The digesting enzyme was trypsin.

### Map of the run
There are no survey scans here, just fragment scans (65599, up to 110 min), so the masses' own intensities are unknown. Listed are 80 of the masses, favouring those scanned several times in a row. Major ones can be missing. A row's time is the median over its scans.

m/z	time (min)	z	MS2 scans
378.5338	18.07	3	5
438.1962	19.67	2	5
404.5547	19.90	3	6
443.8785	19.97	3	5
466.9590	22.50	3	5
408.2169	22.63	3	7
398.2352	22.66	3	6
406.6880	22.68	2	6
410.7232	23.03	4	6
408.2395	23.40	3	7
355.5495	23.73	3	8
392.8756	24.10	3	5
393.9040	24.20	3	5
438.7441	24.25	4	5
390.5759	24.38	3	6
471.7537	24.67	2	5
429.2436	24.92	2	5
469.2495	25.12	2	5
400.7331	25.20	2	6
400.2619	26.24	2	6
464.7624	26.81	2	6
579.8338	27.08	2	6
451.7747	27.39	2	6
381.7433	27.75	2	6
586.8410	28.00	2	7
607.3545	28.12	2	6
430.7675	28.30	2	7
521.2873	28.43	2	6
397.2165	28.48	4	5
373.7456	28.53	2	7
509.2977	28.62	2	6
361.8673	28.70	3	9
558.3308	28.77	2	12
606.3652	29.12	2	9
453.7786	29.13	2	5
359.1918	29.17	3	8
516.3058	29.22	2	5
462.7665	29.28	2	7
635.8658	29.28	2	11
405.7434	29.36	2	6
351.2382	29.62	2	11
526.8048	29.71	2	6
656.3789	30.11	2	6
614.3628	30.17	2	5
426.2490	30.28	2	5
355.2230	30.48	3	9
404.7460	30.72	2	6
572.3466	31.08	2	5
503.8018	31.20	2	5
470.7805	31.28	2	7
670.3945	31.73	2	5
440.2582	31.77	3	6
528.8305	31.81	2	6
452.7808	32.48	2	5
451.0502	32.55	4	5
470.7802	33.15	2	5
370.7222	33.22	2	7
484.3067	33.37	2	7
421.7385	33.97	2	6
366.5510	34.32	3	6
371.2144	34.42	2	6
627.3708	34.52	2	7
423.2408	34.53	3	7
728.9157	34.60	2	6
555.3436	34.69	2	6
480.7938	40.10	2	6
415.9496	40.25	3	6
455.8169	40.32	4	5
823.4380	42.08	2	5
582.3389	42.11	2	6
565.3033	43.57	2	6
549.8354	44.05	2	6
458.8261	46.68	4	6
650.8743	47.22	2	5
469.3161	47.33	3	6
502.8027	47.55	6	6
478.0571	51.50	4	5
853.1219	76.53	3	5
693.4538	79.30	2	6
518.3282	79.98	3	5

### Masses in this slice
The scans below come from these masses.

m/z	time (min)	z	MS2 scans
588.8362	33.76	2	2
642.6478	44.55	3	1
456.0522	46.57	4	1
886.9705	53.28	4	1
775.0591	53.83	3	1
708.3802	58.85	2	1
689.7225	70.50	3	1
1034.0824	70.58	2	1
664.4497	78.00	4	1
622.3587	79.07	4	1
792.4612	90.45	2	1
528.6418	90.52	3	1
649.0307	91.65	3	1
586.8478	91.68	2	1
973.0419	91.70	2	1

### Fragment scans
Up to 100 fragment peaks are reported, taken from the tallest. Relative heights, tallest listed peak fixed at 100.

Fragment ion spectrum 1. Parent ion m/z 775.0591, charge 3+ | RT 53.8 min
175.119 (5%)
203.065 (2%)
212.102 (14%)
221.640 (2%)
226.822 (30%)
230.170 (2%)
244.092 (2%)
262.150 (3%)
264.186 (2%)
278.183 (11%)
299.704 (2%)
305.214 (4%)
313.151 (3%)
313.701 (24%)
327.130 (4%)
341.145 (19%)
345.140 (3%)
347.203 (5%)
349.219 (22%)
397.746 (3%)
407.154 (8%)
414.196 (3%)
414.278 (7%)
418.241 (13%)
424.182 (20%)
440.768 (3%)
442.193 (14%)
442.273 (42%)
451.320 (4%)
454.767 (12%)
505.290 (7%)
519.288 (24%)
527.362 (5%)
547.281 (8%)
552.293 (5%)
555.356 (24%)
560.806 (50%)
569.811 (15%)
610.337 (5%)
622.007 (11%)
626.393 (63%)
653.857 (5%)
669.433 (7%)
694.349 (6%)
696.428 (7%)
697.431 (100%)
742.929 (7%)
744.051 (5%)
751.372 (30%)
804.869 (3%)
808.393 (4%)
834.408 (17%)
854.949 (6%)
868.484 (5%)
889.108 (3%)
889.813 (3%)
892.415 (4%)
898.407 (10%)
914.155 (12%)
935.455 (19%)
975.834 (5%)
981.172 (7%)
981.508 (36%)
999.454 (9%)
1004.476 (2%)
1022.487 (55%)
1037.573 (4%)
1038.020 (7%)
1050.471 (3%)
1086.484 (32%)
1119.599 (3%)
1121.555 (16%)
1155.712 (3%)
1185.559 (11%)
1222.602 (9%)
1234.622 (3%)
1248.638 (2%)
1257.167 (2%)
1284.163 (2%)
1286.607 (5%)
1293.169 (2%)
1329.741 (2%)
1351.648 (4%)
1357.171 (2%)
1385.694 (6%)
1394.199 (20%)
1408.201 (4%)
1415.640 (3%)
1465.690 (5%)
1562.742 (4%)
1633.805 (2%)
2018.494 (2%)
Annotation: y1 (175.119); y3 (347.203); y4 (418.241); y5 (547.281); y6 (694.349); y7 (751.372); y8 (898.407); y9 (999.454); y10 (1086.484); y11 (1185.559); y12 (1286.607); y13 (1415.640); b1 (442.273); b1²⁺ (221.640); b2 (555.356); b2²⁺ (278.183); b3 (626.393); b3²⁺ (313.701); b4 (697.431); b4²⁺ (349.219); b5²⁺ (397.746); b6²⁺ (454.767); b7 (1037.573); b7²⁺ (519.288); b8²⁺ (569.811); y8-CH4SO (834.408); y9-CH4SO (935.455); y10-CH4SO (1022.487); y11-CH4SO (1121.555); y12-CH4SO (1222.602); y13-CH4SO (1351.648); y14-CH4SO (1465.690); y15-CH4SO (1562.742); y15-H2O²⁺ (804.869); b8-H2O²⁺ (560.806); b9-H2O²⁺ (610.337); b10-H2O²⁺ (653.857); a1 (414.278); a2 (527.362); a4 (669.433); internal PN (212.102); internal NE (244.092); internal NET-H2O (327.130); internal PNE (341.145); internal NET (345.140); internal PNET (442.193); cleaved tag (305.214)
Match: (tmtpro)-HIAAPNETVSTM(ox)GFEAATR
Confidence: near certain, 99%
Runners-up: none found

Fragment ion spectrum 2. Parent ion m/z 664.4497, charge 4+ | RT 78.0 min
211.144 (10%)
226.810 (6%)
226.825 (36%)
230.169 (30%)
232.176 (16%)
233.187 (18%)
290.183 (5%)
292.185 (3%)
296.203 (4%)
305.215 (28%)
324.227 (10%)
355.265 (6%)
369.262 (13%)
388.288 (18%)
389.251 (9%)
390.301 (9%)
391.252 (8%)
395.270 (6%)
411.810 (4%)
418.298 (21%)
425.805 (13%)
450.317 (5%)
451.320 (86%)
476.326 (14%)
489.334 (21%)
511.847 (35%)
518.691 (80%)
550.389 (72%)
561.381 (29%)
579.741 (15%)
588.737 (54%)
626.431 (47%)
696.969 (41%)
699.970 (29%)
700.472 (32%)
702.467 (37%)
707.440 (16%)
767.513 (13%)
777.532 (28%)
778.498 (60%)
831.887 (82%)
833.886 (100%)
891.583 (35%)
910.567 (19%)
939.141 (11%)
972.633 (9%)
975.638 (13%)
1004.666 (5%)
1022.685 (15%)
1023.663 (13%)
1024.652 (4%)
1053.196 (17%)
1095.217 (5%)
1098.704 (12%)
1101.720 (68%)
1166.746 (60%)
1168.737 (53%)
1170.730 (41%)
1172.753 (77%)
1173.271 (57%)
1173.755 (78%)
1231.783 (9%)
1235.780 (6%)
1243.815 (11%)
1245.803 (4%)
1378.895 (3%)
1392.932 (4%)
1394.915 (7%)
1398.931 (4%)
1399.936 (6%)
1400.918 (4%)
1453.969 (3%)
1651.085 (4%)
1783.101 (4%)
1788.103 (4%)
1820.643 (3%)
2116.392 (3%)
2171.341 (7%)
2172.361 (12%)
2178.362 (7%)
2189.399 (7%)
Annotation: y1 (451.320); y2 (550.389); y4 (778.498); y5 (891.583); y6 (1004.666); y7 (1101.720); y8²⁺ (767.513); b1²⁺ (369.262); b2²⁺ (425.805); b3²⁺ (476.326); b4 (1022.685); b4²⁺ (511.847); b5²⁺ (561.381); b6²⁺ (777.532); b6³⁺ (518.691); b8³⁺ (588.737); b9²⁺ (939.141); b9³⁺ (626.431); b11²⁺ (1053.196); b11³⁺ (702.467); internal PII (324.227); internal AVK(tmtpro)P (700.472); cleaved tag (305.215)
Match: (tmtpro)-K(tmtpro)LTAVK(tmtpro)PIIIDVK(tmtpro)
Confidence: near certain, 99%
Runners-up: none found

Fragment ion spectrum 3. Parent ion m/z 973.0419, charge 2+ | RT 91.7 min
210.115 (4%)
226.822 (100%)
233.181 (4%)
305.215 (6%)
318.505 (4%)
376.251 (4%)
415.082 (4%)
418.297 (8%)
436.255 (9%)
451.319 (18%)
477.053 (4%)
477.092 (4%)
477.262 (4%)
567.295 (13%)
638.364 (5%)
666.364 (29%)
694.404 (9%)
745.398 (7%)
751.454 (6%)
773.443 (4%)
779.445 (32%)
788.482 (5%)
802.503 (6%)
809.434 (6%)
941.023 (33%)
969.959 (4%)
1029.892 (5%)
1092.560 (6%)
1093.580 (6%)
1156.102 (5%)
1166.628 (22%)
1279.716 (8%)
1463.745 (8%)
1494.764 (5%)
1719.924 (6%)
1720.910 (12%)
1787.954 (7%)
Annotation: y1 (451.319); y4 (694.404); y5 (809.434); y8 (1166.628); y9 (1279.716); b1 (436.255); b2 (567.295); b3 (666.364); b4 (779.445); b11 (1494.764); a3 (638.364); a4 (751.454); cleaved tag (305.215)
Match: (tmtpro)-MMVLPFLDAGDK(tmtpro)
Confidence: near certain, 99%
Runners-up: none found

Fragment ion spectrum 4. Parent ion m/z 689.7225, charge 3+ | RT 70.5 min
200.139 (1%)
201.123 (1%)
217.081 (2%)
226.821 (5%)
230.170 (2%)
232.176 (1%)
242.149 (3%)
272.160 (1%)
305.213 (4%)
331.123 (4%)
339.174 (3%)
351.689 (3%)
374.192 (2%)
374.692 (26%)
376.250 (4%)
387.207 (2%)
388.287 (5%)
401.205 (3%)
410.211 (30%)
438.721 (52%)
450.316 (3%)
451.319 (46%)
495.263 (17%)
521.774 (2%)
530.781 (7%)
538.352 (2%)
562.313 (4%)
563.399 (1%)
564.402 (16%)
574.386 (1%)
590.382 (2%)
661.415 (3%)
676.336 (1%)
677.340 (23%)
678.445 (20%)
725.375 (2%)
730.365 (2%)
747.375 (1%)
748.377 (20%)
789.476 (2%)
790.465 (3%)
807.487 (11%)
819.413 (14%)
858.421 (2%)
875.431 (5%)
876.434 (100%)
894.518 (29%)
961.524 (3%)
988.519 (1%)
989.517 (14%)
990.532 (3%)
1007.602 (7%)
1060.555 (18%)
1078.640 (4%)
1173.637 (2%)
Annotation: y1 (451.319); y2 (564.402); y3 (678.445); y4 (807.487); y5 (894.518); y6 (1007.602); y7 (1078.640); b1 (376.250); b3 (562.313); b4 (677.340); b5 (748.377); b6 (819.413); b7 (876.434); b8 (989.517); b9 (1060.555); b10 (1173.637); y3-NH3 (661.415); y4-H2O (789.476); y4-NH3 (790.465); b5-H2O (730.365); b7-H2O (858.421); a8 (961.524); internal IS (201.123); internal SE (217.081); internal AGL (242.149); internal AIS (272.160); internal SEN (331.123); cleaved tag (305.213)
Match: (tmtpro)-AADDAAGLAISENLK(tmtpro)
Confidence: near certain, 99%
Runners-up: none found

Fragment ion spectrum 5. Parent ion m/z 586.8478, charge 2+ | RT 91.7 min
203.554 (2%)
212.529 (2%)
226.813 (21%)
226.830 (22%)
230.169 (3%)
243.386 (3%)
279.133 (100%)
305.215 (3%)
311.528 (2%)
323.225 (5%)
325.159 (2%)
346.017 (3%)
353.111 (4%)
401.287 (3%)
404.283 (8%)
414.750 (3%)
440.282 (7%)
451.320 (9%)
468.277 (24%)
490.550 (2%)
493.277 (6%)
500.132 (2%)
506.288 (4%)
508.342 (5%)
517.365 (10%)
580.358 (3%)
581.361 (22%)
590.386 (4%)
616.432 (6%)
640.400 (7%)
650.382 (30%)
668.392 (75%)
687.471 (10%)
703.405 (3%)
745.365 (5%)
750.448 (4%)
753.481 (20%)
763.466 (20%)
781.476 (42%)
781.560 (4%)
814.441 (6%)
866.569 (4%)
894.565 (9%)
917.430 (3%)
Annotation: y2 (279.133); b1 (468.277); b2 (581.361); b3 (668.392); b4 (781.476); b5 (894.565); b3-H2O (650.382); b4-H2O (763.466); a1 (440.282); a3 (640.400); a4 (753.481); a5 (866.569); cleaved tag (305.215)
Match: (tmtpro)-YLSLLPY
Confidence: very likely, 90%
Runners-up: none found

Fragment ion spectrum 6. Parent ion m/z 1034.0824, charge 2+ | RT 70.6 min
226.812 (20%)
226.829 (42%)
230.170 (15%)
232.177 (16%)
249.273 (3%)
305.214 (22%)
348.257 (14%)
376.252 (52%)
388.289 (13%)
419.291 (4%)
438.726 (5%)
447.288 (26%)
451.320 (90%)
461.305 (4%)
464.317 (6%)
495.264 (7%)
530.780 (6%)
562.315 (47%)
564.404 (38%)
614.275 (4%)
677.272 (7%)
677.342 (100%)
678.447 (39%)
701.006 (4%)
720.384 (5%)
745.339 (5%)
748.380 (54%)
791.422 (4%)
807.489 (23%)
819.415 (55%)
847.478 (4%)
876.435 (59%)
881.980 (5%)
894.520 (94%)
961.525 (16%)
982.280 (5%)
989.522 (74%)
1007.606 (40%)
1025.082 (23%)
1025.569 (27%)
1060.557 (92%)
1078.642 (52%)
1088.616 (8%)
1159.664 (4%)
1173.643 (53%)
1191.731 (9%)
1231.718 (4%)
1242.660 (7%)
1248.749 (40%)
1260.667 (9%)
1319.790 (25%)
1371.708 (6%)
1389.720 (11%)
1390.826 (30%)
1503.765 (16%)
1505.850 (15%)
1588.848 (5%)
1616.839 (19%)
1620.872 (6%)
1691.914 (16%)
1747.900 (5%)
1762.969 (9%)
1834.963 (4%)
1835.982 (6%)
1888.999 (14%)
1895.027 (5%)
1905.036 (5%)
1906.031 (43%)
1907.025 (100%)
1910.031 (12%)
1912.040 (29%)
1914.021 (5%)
The same neutral mass as scan 4, at another charge and at about the same time. The peaks in common include that scan's b10, y1, y2, y3, y4, y5, y6 and y7.
Annotation: y1 (451.320); y2 (564.404); y3 (678.447); y4 (807.489); y5 (894.520); y6 (1007.606); y7 (1078.642); y8 (1191.731); y9 (1248.749); y10 (1319.790); y11 (1390.826); y12 (1505.850); y13 (1620.872); y14 (1691.914); b1 (376.252); b2 (447.288); b3 (562.315); b4 (677.342); b5 (748.380); b6 (819.415); b7 (876.435); b8 (989.522); b9 (1060.557); b10 (1173.643); b11 (1260.667); b12 (1389.720); b13 (1503.765); b14 (1616.839); y9-NH3 (1231.718); b11-H2O (1242.660); b12-H2O (1371.708); a1 (348.257); a2 (419.291); a5 (720.384); a6 (791.422); a8 (961.525); a14 (1588.848); p-H2O²⁺ (1025.082); p-NH3²⁺ (1025.569); cleaved tag (305.214)
Match: (tmtpro)-AADDAAGLAISENLK(tmtpro)
Confidence: near certain, 99%
Runners-up: none found

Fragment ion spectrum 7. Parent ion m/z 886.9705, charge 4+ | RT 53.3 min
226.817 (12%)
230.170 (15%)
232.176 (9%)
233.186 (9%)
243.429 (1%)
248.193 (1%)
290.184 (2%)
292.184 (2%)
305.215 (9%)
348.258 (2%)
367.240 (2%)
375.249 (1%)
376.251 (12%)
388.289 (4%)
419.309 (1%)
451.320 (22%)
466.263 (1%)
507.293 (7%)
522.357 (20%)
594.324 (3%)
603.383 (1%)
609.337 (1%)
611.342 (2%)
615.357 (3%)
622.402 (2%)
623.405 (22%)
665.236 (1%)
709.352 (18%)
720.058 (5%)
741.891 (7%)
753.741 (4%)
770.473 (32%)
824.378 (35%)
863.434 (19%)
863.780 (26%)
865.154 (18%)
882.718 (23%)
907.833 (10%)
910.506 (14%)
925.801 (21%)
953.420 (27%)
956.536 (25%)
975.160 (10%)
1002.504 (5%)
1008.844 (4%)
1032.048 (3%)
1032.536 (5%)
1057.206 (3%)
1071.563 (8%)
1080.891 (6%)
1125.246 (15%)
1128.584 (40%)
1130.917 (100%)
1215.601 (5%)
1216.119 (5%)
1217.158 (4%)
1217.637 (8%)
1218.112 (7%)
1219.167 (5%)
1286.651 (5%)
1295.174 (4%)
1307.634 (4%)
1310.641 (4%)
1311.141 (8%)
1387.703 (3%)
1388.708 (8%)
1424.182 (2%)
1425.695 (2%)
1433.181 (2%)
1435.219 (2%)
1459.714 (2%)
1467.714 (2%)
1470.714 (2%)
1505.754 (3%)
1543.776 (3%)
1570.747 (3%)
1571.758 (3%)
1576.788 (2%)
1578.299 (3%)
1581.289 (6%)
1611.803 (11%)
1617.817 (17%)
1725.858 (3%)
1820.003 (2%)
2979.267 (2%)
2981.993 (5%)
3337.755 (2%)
Annotation: y1 (451.320); y2 (522.357); y3 (623.405); y4 (770.473); y6 (956.536); y7 (1071.563); y9 (1286.651); y10 (1387.703); y11 (1820.003); y11²⁺ (910.506); y13²⁺ (1032.048); y16³⁺ (907.833); y20³⁺ (1057.206); b1 (376.251); b2 (507.293); b3 (594.324); b4 (709.352); b5 (824.378); b6 (953.420); b8²⁺ (741.891); b10 (1725.858); b10²⁺ (863.434); b11³⁺ (720.058); b12³⁺ (753.741); b15²⁺ (1295.174); b15³⁺ (863.780); b17³⁺ (925.801); y20-NH3²⁺ (1576.788); a1 (348.258); p-NH3⁴⁺ (882.718); cleaved tag (305.215)
Match: (tmtpro)-AMSDDEPK(tmtpro)QDK(tmtpro)TSQDADFTAK(tmtpro)
Confidence: near certain, 99%
Runners-up: none found

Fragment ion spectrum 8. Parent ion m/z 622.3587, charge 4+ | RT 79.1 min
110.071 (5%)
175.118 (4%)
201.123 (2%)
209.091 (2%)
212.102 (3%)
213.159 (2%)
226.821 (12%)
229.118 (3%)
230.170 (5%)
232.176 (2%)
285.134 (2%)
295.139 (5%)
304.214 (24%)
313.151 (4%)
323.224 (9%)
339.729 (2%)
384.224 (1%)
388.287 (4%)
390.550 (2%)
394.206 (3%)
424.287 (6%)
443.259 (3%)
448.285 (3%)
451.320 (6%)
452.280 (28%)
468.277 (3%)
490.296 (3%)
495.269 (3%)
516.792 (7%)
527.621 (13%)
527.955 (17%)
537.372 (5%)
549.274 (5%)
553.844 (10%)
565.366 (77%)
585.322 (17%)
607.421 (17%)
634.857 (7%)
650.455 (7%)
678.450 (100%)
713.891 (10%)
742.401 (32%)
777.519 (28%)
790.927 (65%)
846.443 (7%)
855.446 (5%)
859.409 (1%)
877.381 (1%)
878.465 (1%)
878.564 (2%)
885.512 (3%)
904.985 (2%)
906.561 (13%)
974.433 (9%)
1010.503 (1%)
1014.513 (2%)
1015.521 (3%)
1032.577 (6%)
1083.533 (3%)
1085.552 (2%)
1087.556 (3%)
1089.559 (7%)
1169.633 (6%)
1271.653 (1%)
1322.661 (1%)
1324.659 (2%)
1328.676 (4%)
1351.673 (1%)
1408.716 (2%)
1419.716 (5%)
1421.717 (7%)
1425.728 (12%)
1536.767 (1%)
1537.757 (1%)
Annotation: y1 (175.118); y2 (607.421); y2²⁺ (304.214); y4 (885.512); y4²⁺ (443.259); y5 (1032.577); y5²⁺ (516.792); y6 (1169.633); y6²⁺ (585.322); y6³⁺ (390.550); y7²⁺ (634.857); y9²⁺ (713.891); y10²⁺ (742.401); y10³⁺ (495.269); y11²⁺ (790.927); y11³⁺ (527.621); y12²⁺ (855.446); y13²⁺ (904.985); b1 (452.280); b2 (565.366); b3 (678.450); b4 (777.519); b5 (906.561); y12-H2O²⁺ (846.443); a1 (424.287); a2 (537.372); a3 (650.455); a5 (878.564); internal TV (201.123); internal PGG (212.102); internal LV (213.159); internal VE (229.118); internal HF (285.134); internal PGGT (313.151); internal PGGTVH (549.274); imm(H) (110.071); y11³⁺+i (527.955)
Match: (tmtpro)-FLLVEPGGTVHFYDK(tmtpro)R
Confidence: near certain, 99%
Runners-up: none found

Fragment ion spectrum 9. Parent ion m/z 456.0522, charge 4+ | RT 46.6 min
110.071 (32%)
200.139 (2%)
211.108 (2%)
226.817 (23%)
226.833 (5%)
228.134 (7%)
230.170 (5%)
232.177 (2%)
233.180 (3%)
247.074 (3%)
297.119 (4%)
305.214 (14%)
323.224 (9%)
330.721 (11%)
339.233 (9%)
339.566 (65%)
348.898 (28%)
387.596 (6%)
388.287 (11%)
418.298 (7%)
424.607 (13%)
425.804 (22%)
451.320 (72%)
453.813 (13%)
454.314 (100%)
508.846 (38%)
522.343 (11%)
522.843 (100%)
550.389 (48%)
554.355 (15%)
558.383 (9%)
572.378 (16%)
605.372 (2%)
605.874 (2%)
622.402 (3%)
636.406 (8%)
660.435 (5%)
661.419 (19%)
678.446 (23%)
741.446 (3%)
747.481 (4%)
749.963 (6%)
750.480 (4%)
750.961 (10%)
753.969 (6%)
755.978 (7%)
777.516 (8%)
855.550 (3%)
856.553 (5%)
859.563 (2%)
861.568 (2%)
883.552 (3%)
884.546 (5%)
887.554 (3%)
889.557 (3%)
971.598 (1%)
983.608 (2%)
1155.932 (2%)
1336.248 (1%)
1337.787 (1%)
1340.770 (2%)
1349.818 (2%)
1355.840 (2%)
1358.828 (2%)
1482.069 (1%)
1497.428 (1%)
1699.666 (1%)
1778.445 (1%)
Annotation: y1 (451.320); y2 (550.389); y3 (678.446); y4 (777.516); y6 (971.598); b1 (418.298); b2²⁺ (425.804); b3²⁺ (454.314); b4²⁺ (522.843); b4³⁺ (348.898); b5²⁺ (572.378); b6²⁺ (636.406); b6³⁺ (424.607); y3-H2O (660.435); y3-NH3 (661.419); internal VQ-CO (200.139); internal VQ (228.134); imm(H) (110.071); cleaved tag (305.214)
Match: (tmtpro)-LK(tmtpro)GHVQVK(tmtpro)
Confidence: near certain, 99%
Runners-up: none found

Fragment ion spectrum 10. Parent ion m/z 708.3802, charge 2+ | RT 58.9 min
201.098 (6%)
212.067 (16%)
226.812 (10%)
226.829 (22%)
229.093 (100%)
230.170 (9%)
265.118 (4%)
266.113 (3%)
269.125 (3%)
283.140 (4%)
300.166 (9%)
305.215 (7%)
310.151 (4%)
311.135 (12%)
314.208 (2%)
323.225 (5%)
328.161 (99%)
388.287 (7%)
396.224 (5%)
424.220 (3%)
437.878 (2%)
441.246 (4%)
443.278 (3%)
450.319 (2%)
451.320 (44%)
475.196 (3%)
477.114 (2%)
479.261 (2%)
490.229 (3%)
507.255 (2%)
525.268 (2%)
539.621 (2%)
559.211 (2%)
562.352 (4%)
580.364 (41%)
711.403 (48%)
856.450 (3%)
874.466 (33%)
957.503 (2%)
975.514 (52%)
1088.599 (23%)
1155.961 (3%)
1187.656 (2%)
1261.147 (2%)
Annotation: y1 (451.320); y2 (580.364); y3 (711.403); y4 (874.466); y5 (975.514); y6 (1088.599); y7 (1187.656); b2 (229.093); b3 (328.161); b4 (441.246); y2-H2O (562.352); y4-H2O (856.450); y5-H2O (957.503); b2-NH3 (212.067); b3-H2O (310.151); b3-NH3 (311.135); b4-NH3 (424.220); b5-NH3 (525.268); a2 (201.098); a3 (300.166); internal TY (265.118); internal VIT (314.208); cleaved tag (305.215)
Match: NNVITYMEK(tmtpro)
Confidence: near certain, 99%
Runners-up: none found

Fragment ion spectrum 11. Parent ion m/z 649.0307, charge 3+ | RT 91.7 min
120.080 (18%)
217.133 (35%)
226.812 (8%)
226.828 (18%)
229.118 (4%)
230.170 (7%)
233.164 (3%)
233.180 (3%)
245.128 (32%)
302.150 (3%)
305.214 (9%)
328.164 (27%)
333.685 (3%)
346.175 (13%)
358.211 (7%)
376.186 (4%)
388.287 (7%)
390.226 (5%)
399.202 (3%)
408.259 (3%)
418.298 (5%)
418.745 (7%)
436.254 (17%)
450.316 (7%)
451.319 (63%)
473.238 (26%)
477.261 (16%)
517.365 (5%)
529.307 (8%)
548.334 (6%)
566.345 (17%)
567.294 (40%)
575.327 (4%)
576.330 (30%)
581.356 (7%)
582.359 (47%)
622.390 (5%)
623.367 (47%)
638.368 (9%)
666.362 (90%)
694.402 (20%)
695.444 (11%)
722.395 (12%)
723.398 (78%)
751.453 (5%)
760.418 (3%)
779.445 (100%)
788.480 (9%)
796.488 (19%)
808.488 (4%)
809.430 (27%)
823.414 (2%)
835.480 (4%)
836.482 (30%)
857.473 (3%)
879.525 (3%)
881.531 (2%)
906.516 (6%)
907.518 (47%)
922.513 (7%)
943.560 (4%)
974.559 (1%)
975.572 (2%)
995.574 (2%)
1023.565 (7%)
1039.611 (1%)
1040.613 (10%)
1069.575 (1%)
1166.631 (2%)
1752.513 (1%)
The same neutral mass as scan 3, at another charge and at about the same time. The peaks in common include scan 3's b1, b2, b3, b4, y1, y4, y5 and y8.
Annotation: y1 (451.319); y2 (566.345); y3 (623.367); y4 (694.402); y5 (809.430); y6 (922.513); y7 (1069.575); y8 (1166.631); b1 (436.254); b2 (567.294); b3 (666.362); b4 (779.445); b6 (1023.565); y2-H2O (548.334); a1 (408.259); a3 (638.368); a4 (751.453); a6 (995.574); internal PF-CO (217.133); internal LD (229.118); internal PF (245.128); internal LPF (358.211); internal FLD (376.186); internal PFLD (473.238); imm(F) (120.080); cleaved tag (305.214)
Match: (tmtpro)-MMVLPFLDAGDK(tmtpro)
Confidence: near certain, 99%
Runners-up: none found
Another precursor seems to contribute: (tmtpro)-GDVFIAPFTLMK(tmtpro)/3 at m/z 649.71, with b2 (477.261); b3 (576.330); y2 (582.359); y3 (695.444); b4 (723.398); y4 (796.488); b5 (836.482); b6 (907.518); y5 (943.560); y6 (1040.613)

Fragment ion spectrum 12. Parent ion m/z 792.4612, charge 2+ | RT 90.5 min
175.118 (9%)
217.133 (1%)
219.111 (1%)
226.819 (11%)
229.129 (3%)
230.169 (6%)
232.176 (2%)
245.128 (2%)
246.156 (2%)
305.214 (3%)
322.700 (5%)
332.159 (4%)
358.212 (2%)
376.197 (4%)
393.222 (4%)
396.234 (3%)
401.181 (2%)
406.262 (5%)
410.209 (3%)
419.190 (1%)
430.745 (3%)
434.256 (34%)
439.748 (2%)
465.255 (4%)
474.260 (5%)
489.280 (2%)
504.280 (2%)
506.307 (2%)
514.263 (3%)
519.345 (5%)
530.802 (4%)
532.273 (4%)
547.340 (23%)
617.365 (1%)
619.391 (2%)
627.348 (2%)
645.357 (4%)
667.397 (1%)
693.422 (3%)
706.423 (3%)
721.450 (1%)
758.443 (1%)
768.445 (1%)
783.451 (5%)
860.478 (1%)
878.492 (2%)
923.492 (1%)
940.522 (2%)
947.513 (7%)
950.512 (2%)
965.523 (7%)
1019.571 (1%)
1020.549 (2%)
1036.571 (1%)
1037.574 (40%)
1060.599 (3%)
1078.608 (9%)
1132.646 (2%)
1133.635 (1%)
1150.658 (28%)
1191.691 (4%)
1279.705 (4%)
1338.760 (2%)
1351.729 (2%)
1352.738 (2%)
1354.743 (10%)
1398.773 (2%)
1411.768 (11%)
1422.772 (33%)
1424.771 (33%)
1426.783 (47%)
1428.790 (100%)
Annotation: y1 (175.118); y2 (246.156); y3 (393.222); y4 (506.307); y5 (619.391); y6 (706.423); y8 (940.522); y9 (1037.574); y10 (1150.658); b1 (434.256); b2 (547.340); b5 (878.492); b6 (965.523); b7 (1078.608); b8 (1191.691); b9 (1338.760); y2-NH3 (229.129); y3-NH3 (376.197); y4-NH3 (489.280); y8-NH3 (923.492); y9-H2O (1019.571); y9-NH3 (1020.549); y10-H2O (1132.646); y10-NH3 (1133.635); b5-H2O (860.478); b6-H2O (947.513); b7-H2O (1060.599); a1 (406.262); a2 (519.345); p-H2O²⁺ (783.451); internal PFS (332.159); internal LPF (358.212); internal PFSS (419.190); internal PFSSL (532.273); internal PFSSLI (645.357); cleaved tag (305.214)
Match: (tmtpro)-ELPFSSLIFAR
Confidence: near certain, 99%
Runners-up: none found

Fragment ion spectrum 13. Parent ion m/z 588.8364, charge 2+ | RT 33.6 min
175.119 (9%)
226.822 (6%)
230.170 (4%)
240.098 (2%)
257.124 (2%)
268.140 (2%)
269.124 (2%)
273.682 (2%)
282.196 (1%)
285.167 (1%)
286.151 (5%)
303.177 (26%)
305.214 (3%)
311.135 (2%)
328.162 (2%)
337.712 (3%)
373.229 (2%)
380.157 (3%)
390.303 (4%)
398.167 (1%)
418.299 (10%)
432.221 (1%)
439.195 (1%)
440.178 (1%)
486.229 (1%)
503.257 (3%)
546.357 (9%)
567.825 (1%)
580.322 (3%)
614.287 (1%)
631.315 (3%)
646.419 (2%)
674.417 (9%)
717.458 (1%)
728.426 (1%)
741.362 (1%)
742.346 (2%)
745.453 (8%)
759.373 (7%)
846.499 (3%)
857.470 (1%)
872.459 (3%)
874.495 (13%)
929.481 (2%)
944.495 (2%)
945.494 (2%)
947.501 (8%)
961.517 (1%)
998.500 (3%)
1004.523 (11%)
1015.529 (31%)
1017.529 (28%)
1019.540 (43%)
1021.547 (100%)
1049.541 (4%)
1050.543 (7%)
Annotation: y1 (175.119); y2 (303.177); y3 (432.221); y4 (503.257); y5 (631.315); y6 (759.373); b1 (418.299); b2 (546.357); b3 (674.417); b4 (745.453); b5 (874.495); y2-H2O (285.167); y2-NH3 (286.151); y4-NH3 (486.229); y5-NH3 (614.287); y6-H2O (741.362); y6-NH3 (742.346); b4-NH3 (728.426); b5-NH3 (857.470); a1 (390.303); a3 (646.419); a4 (717.458); a5 (846.499); p-NH3²⁺ (580.322); internal QQA (328.162); cleaved tag (305.214)
Match: (tmtpro)-LQQAEQR
Confidence: near certain, 99%
Runners-up: none found

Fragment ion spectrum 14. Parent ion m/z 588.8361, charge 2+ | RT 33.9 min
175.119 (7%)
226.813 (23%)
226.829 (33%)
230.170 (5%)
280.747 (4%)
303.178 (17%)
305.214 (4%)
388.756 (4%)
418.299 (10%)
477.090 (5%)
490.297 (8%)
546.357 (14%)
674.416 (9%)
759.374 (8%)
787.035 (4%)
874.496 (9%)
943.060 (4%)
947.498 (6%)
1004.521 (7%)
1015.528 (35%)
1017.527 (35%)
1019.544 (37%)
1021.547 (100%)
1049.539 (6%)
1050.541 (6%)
Same precursor as scan 13 and at about the same time. Shared peaks include that scan's b1, b2, b3, b5, y1, y2 and y6.
Annotation: y1 (175.119); y2 (303.178); y6 (759.374); b1 (418.299); b2 (546.357); b3 (674.416); b5 (874.496); cleaved tag (305.214)
Match: (tmtpro)-LQQAEQR
Confidence: very likely, 95%
Runners-up: none found

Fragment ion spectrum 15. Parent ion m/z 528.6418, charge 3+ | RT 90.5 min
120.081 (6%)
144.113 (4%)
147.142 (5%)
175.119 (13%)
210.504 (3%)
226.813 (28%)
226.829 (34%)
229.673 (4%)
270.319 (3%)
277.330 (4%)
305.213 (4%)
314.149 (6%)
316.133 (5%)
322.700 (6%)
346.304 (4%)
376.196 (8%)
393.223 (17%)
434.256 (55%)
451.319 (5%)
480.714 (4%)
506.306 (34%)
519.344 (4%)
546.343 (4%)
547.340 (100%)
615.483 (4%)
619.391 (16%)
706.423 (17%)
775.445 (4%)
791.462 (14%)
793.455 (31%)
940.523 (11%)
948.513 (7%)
Same neutral mass as scan 12, at another charge and at about the same time. Shared peaks include scan 12's b1, b2, y1, y3, y4, y5, y6 and y8.
Annotation: y1 (175.119); y3 (393.223); y4 (506.306); y5 (619.391); y6 (706.423); y7 (793.455); y8 (940.523); b1 (434.256); b2 (547.340); b4 (791.462); y3-NH3 (376.196); y7-H2O (775.445); a2 (519.344); imm(F) (120.081); cleaved tag (305.213)
Match: (tmtpro)-ELPFSSLIFAR
Confidence: near certain, 99%
Runners-up: none found

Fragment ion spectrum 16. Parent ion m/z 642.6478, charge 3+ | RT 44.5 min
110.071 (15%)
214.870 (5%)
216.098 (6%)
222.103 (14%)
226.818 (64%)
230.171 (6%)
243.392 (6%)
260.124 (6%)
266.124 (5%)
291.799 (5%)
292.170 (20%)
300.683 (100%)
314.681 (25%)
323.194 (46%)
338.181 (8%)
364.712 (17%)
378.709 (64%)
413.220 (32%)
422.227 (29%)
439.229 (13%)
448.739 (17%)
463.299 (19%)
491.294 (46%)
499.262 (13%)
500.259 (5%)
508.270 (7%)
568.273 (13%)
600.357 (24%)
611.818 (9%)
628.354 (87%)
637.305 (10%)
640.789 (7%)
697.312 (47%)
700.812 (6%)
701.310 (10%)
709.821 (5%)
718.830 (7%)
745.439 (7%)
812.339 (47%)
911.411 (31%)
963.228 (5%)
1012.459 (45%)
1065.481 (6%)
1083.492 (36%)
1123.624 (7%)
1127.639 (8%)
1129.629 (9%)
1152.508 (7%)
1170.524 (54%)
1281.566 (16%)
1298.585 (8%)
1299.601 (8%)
Annotation: y2 (338.181); y3 (439.229); y4 (568.273); y5 (697.312); y6 (812.339); y7 (911.411); y8 (1012.459); y9 (1083.492); y10 (1170.524); y11 (1298.585); b1 (491.294); b2 (628.354); b2²⁺ (314.681); b3²⁺ (378.709); b4²⁺ (422.227); b6²⁺ (508.270); y9-H2O (1065.481); y10-H2O (1152.508); y11-NH3 (1281.566); y11-H2O²⁺ (640.789); y12-NH3²⁺ (709.821); b4-H2O²⁺ (413.220); b5-H2O²⁺ (448.739); b6-H2O²⁺ (499.262); a1 (463.299); a2 (600.357); internal QS (216.098); internal SAT (260.124); internal HQ (266.124); imm(H) (110.071)
Match: (tmtpro)-WHQSATVDEETYR
Confidence: near certain, 99%
Runners-up: none found

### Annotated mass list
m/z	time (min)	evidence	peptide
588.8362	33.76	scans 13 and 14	(tmtpro)-LQQAEQR
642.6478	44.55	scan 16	(tmtpro)-WHQSATVDEETYR
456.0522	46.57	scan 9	(tmtpro)-LK(tmtpro)GHVQVK(tmtpro)
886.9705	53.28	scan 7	(tmtpro)-AMSDDEPK(tmtpro)QDK(tmtpro)TSQDADFTAK(tmtpro)
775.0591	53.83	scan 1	(tmtpro)-HIAAPNETVSTM(ox)GFEAATR
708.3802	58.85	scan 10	NNVITYMEK(tmtpro)
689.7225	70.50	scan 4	(tmtpro)-AADDAAGLAISENLK(tmtpro)
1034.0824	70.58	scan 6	(tmtpro)-AADDAAGLAISENLK(tmtpro)
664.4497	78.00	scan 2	(tmtpro)-K(tmtpro)LTAVK(tmtpro)PIIIDVK(tmtpro)
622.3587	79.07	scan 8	(tmtpro)-FLLVEPGGTVHFYDK(tmtpro)R
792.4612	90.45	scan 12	(tmtpro)-ELPFSSLIFAR
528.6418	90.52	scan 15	(tmtpro)-ELPFSSLIFAR
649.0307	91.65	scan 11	(tmtpro)-MMVLPFLDAGDK(tmtpro)
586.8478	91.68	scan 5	(tmtpro)-YLSLLPY
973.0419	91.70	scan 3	(tmtpro)-MMVLPFLDAGDK(tmtpro)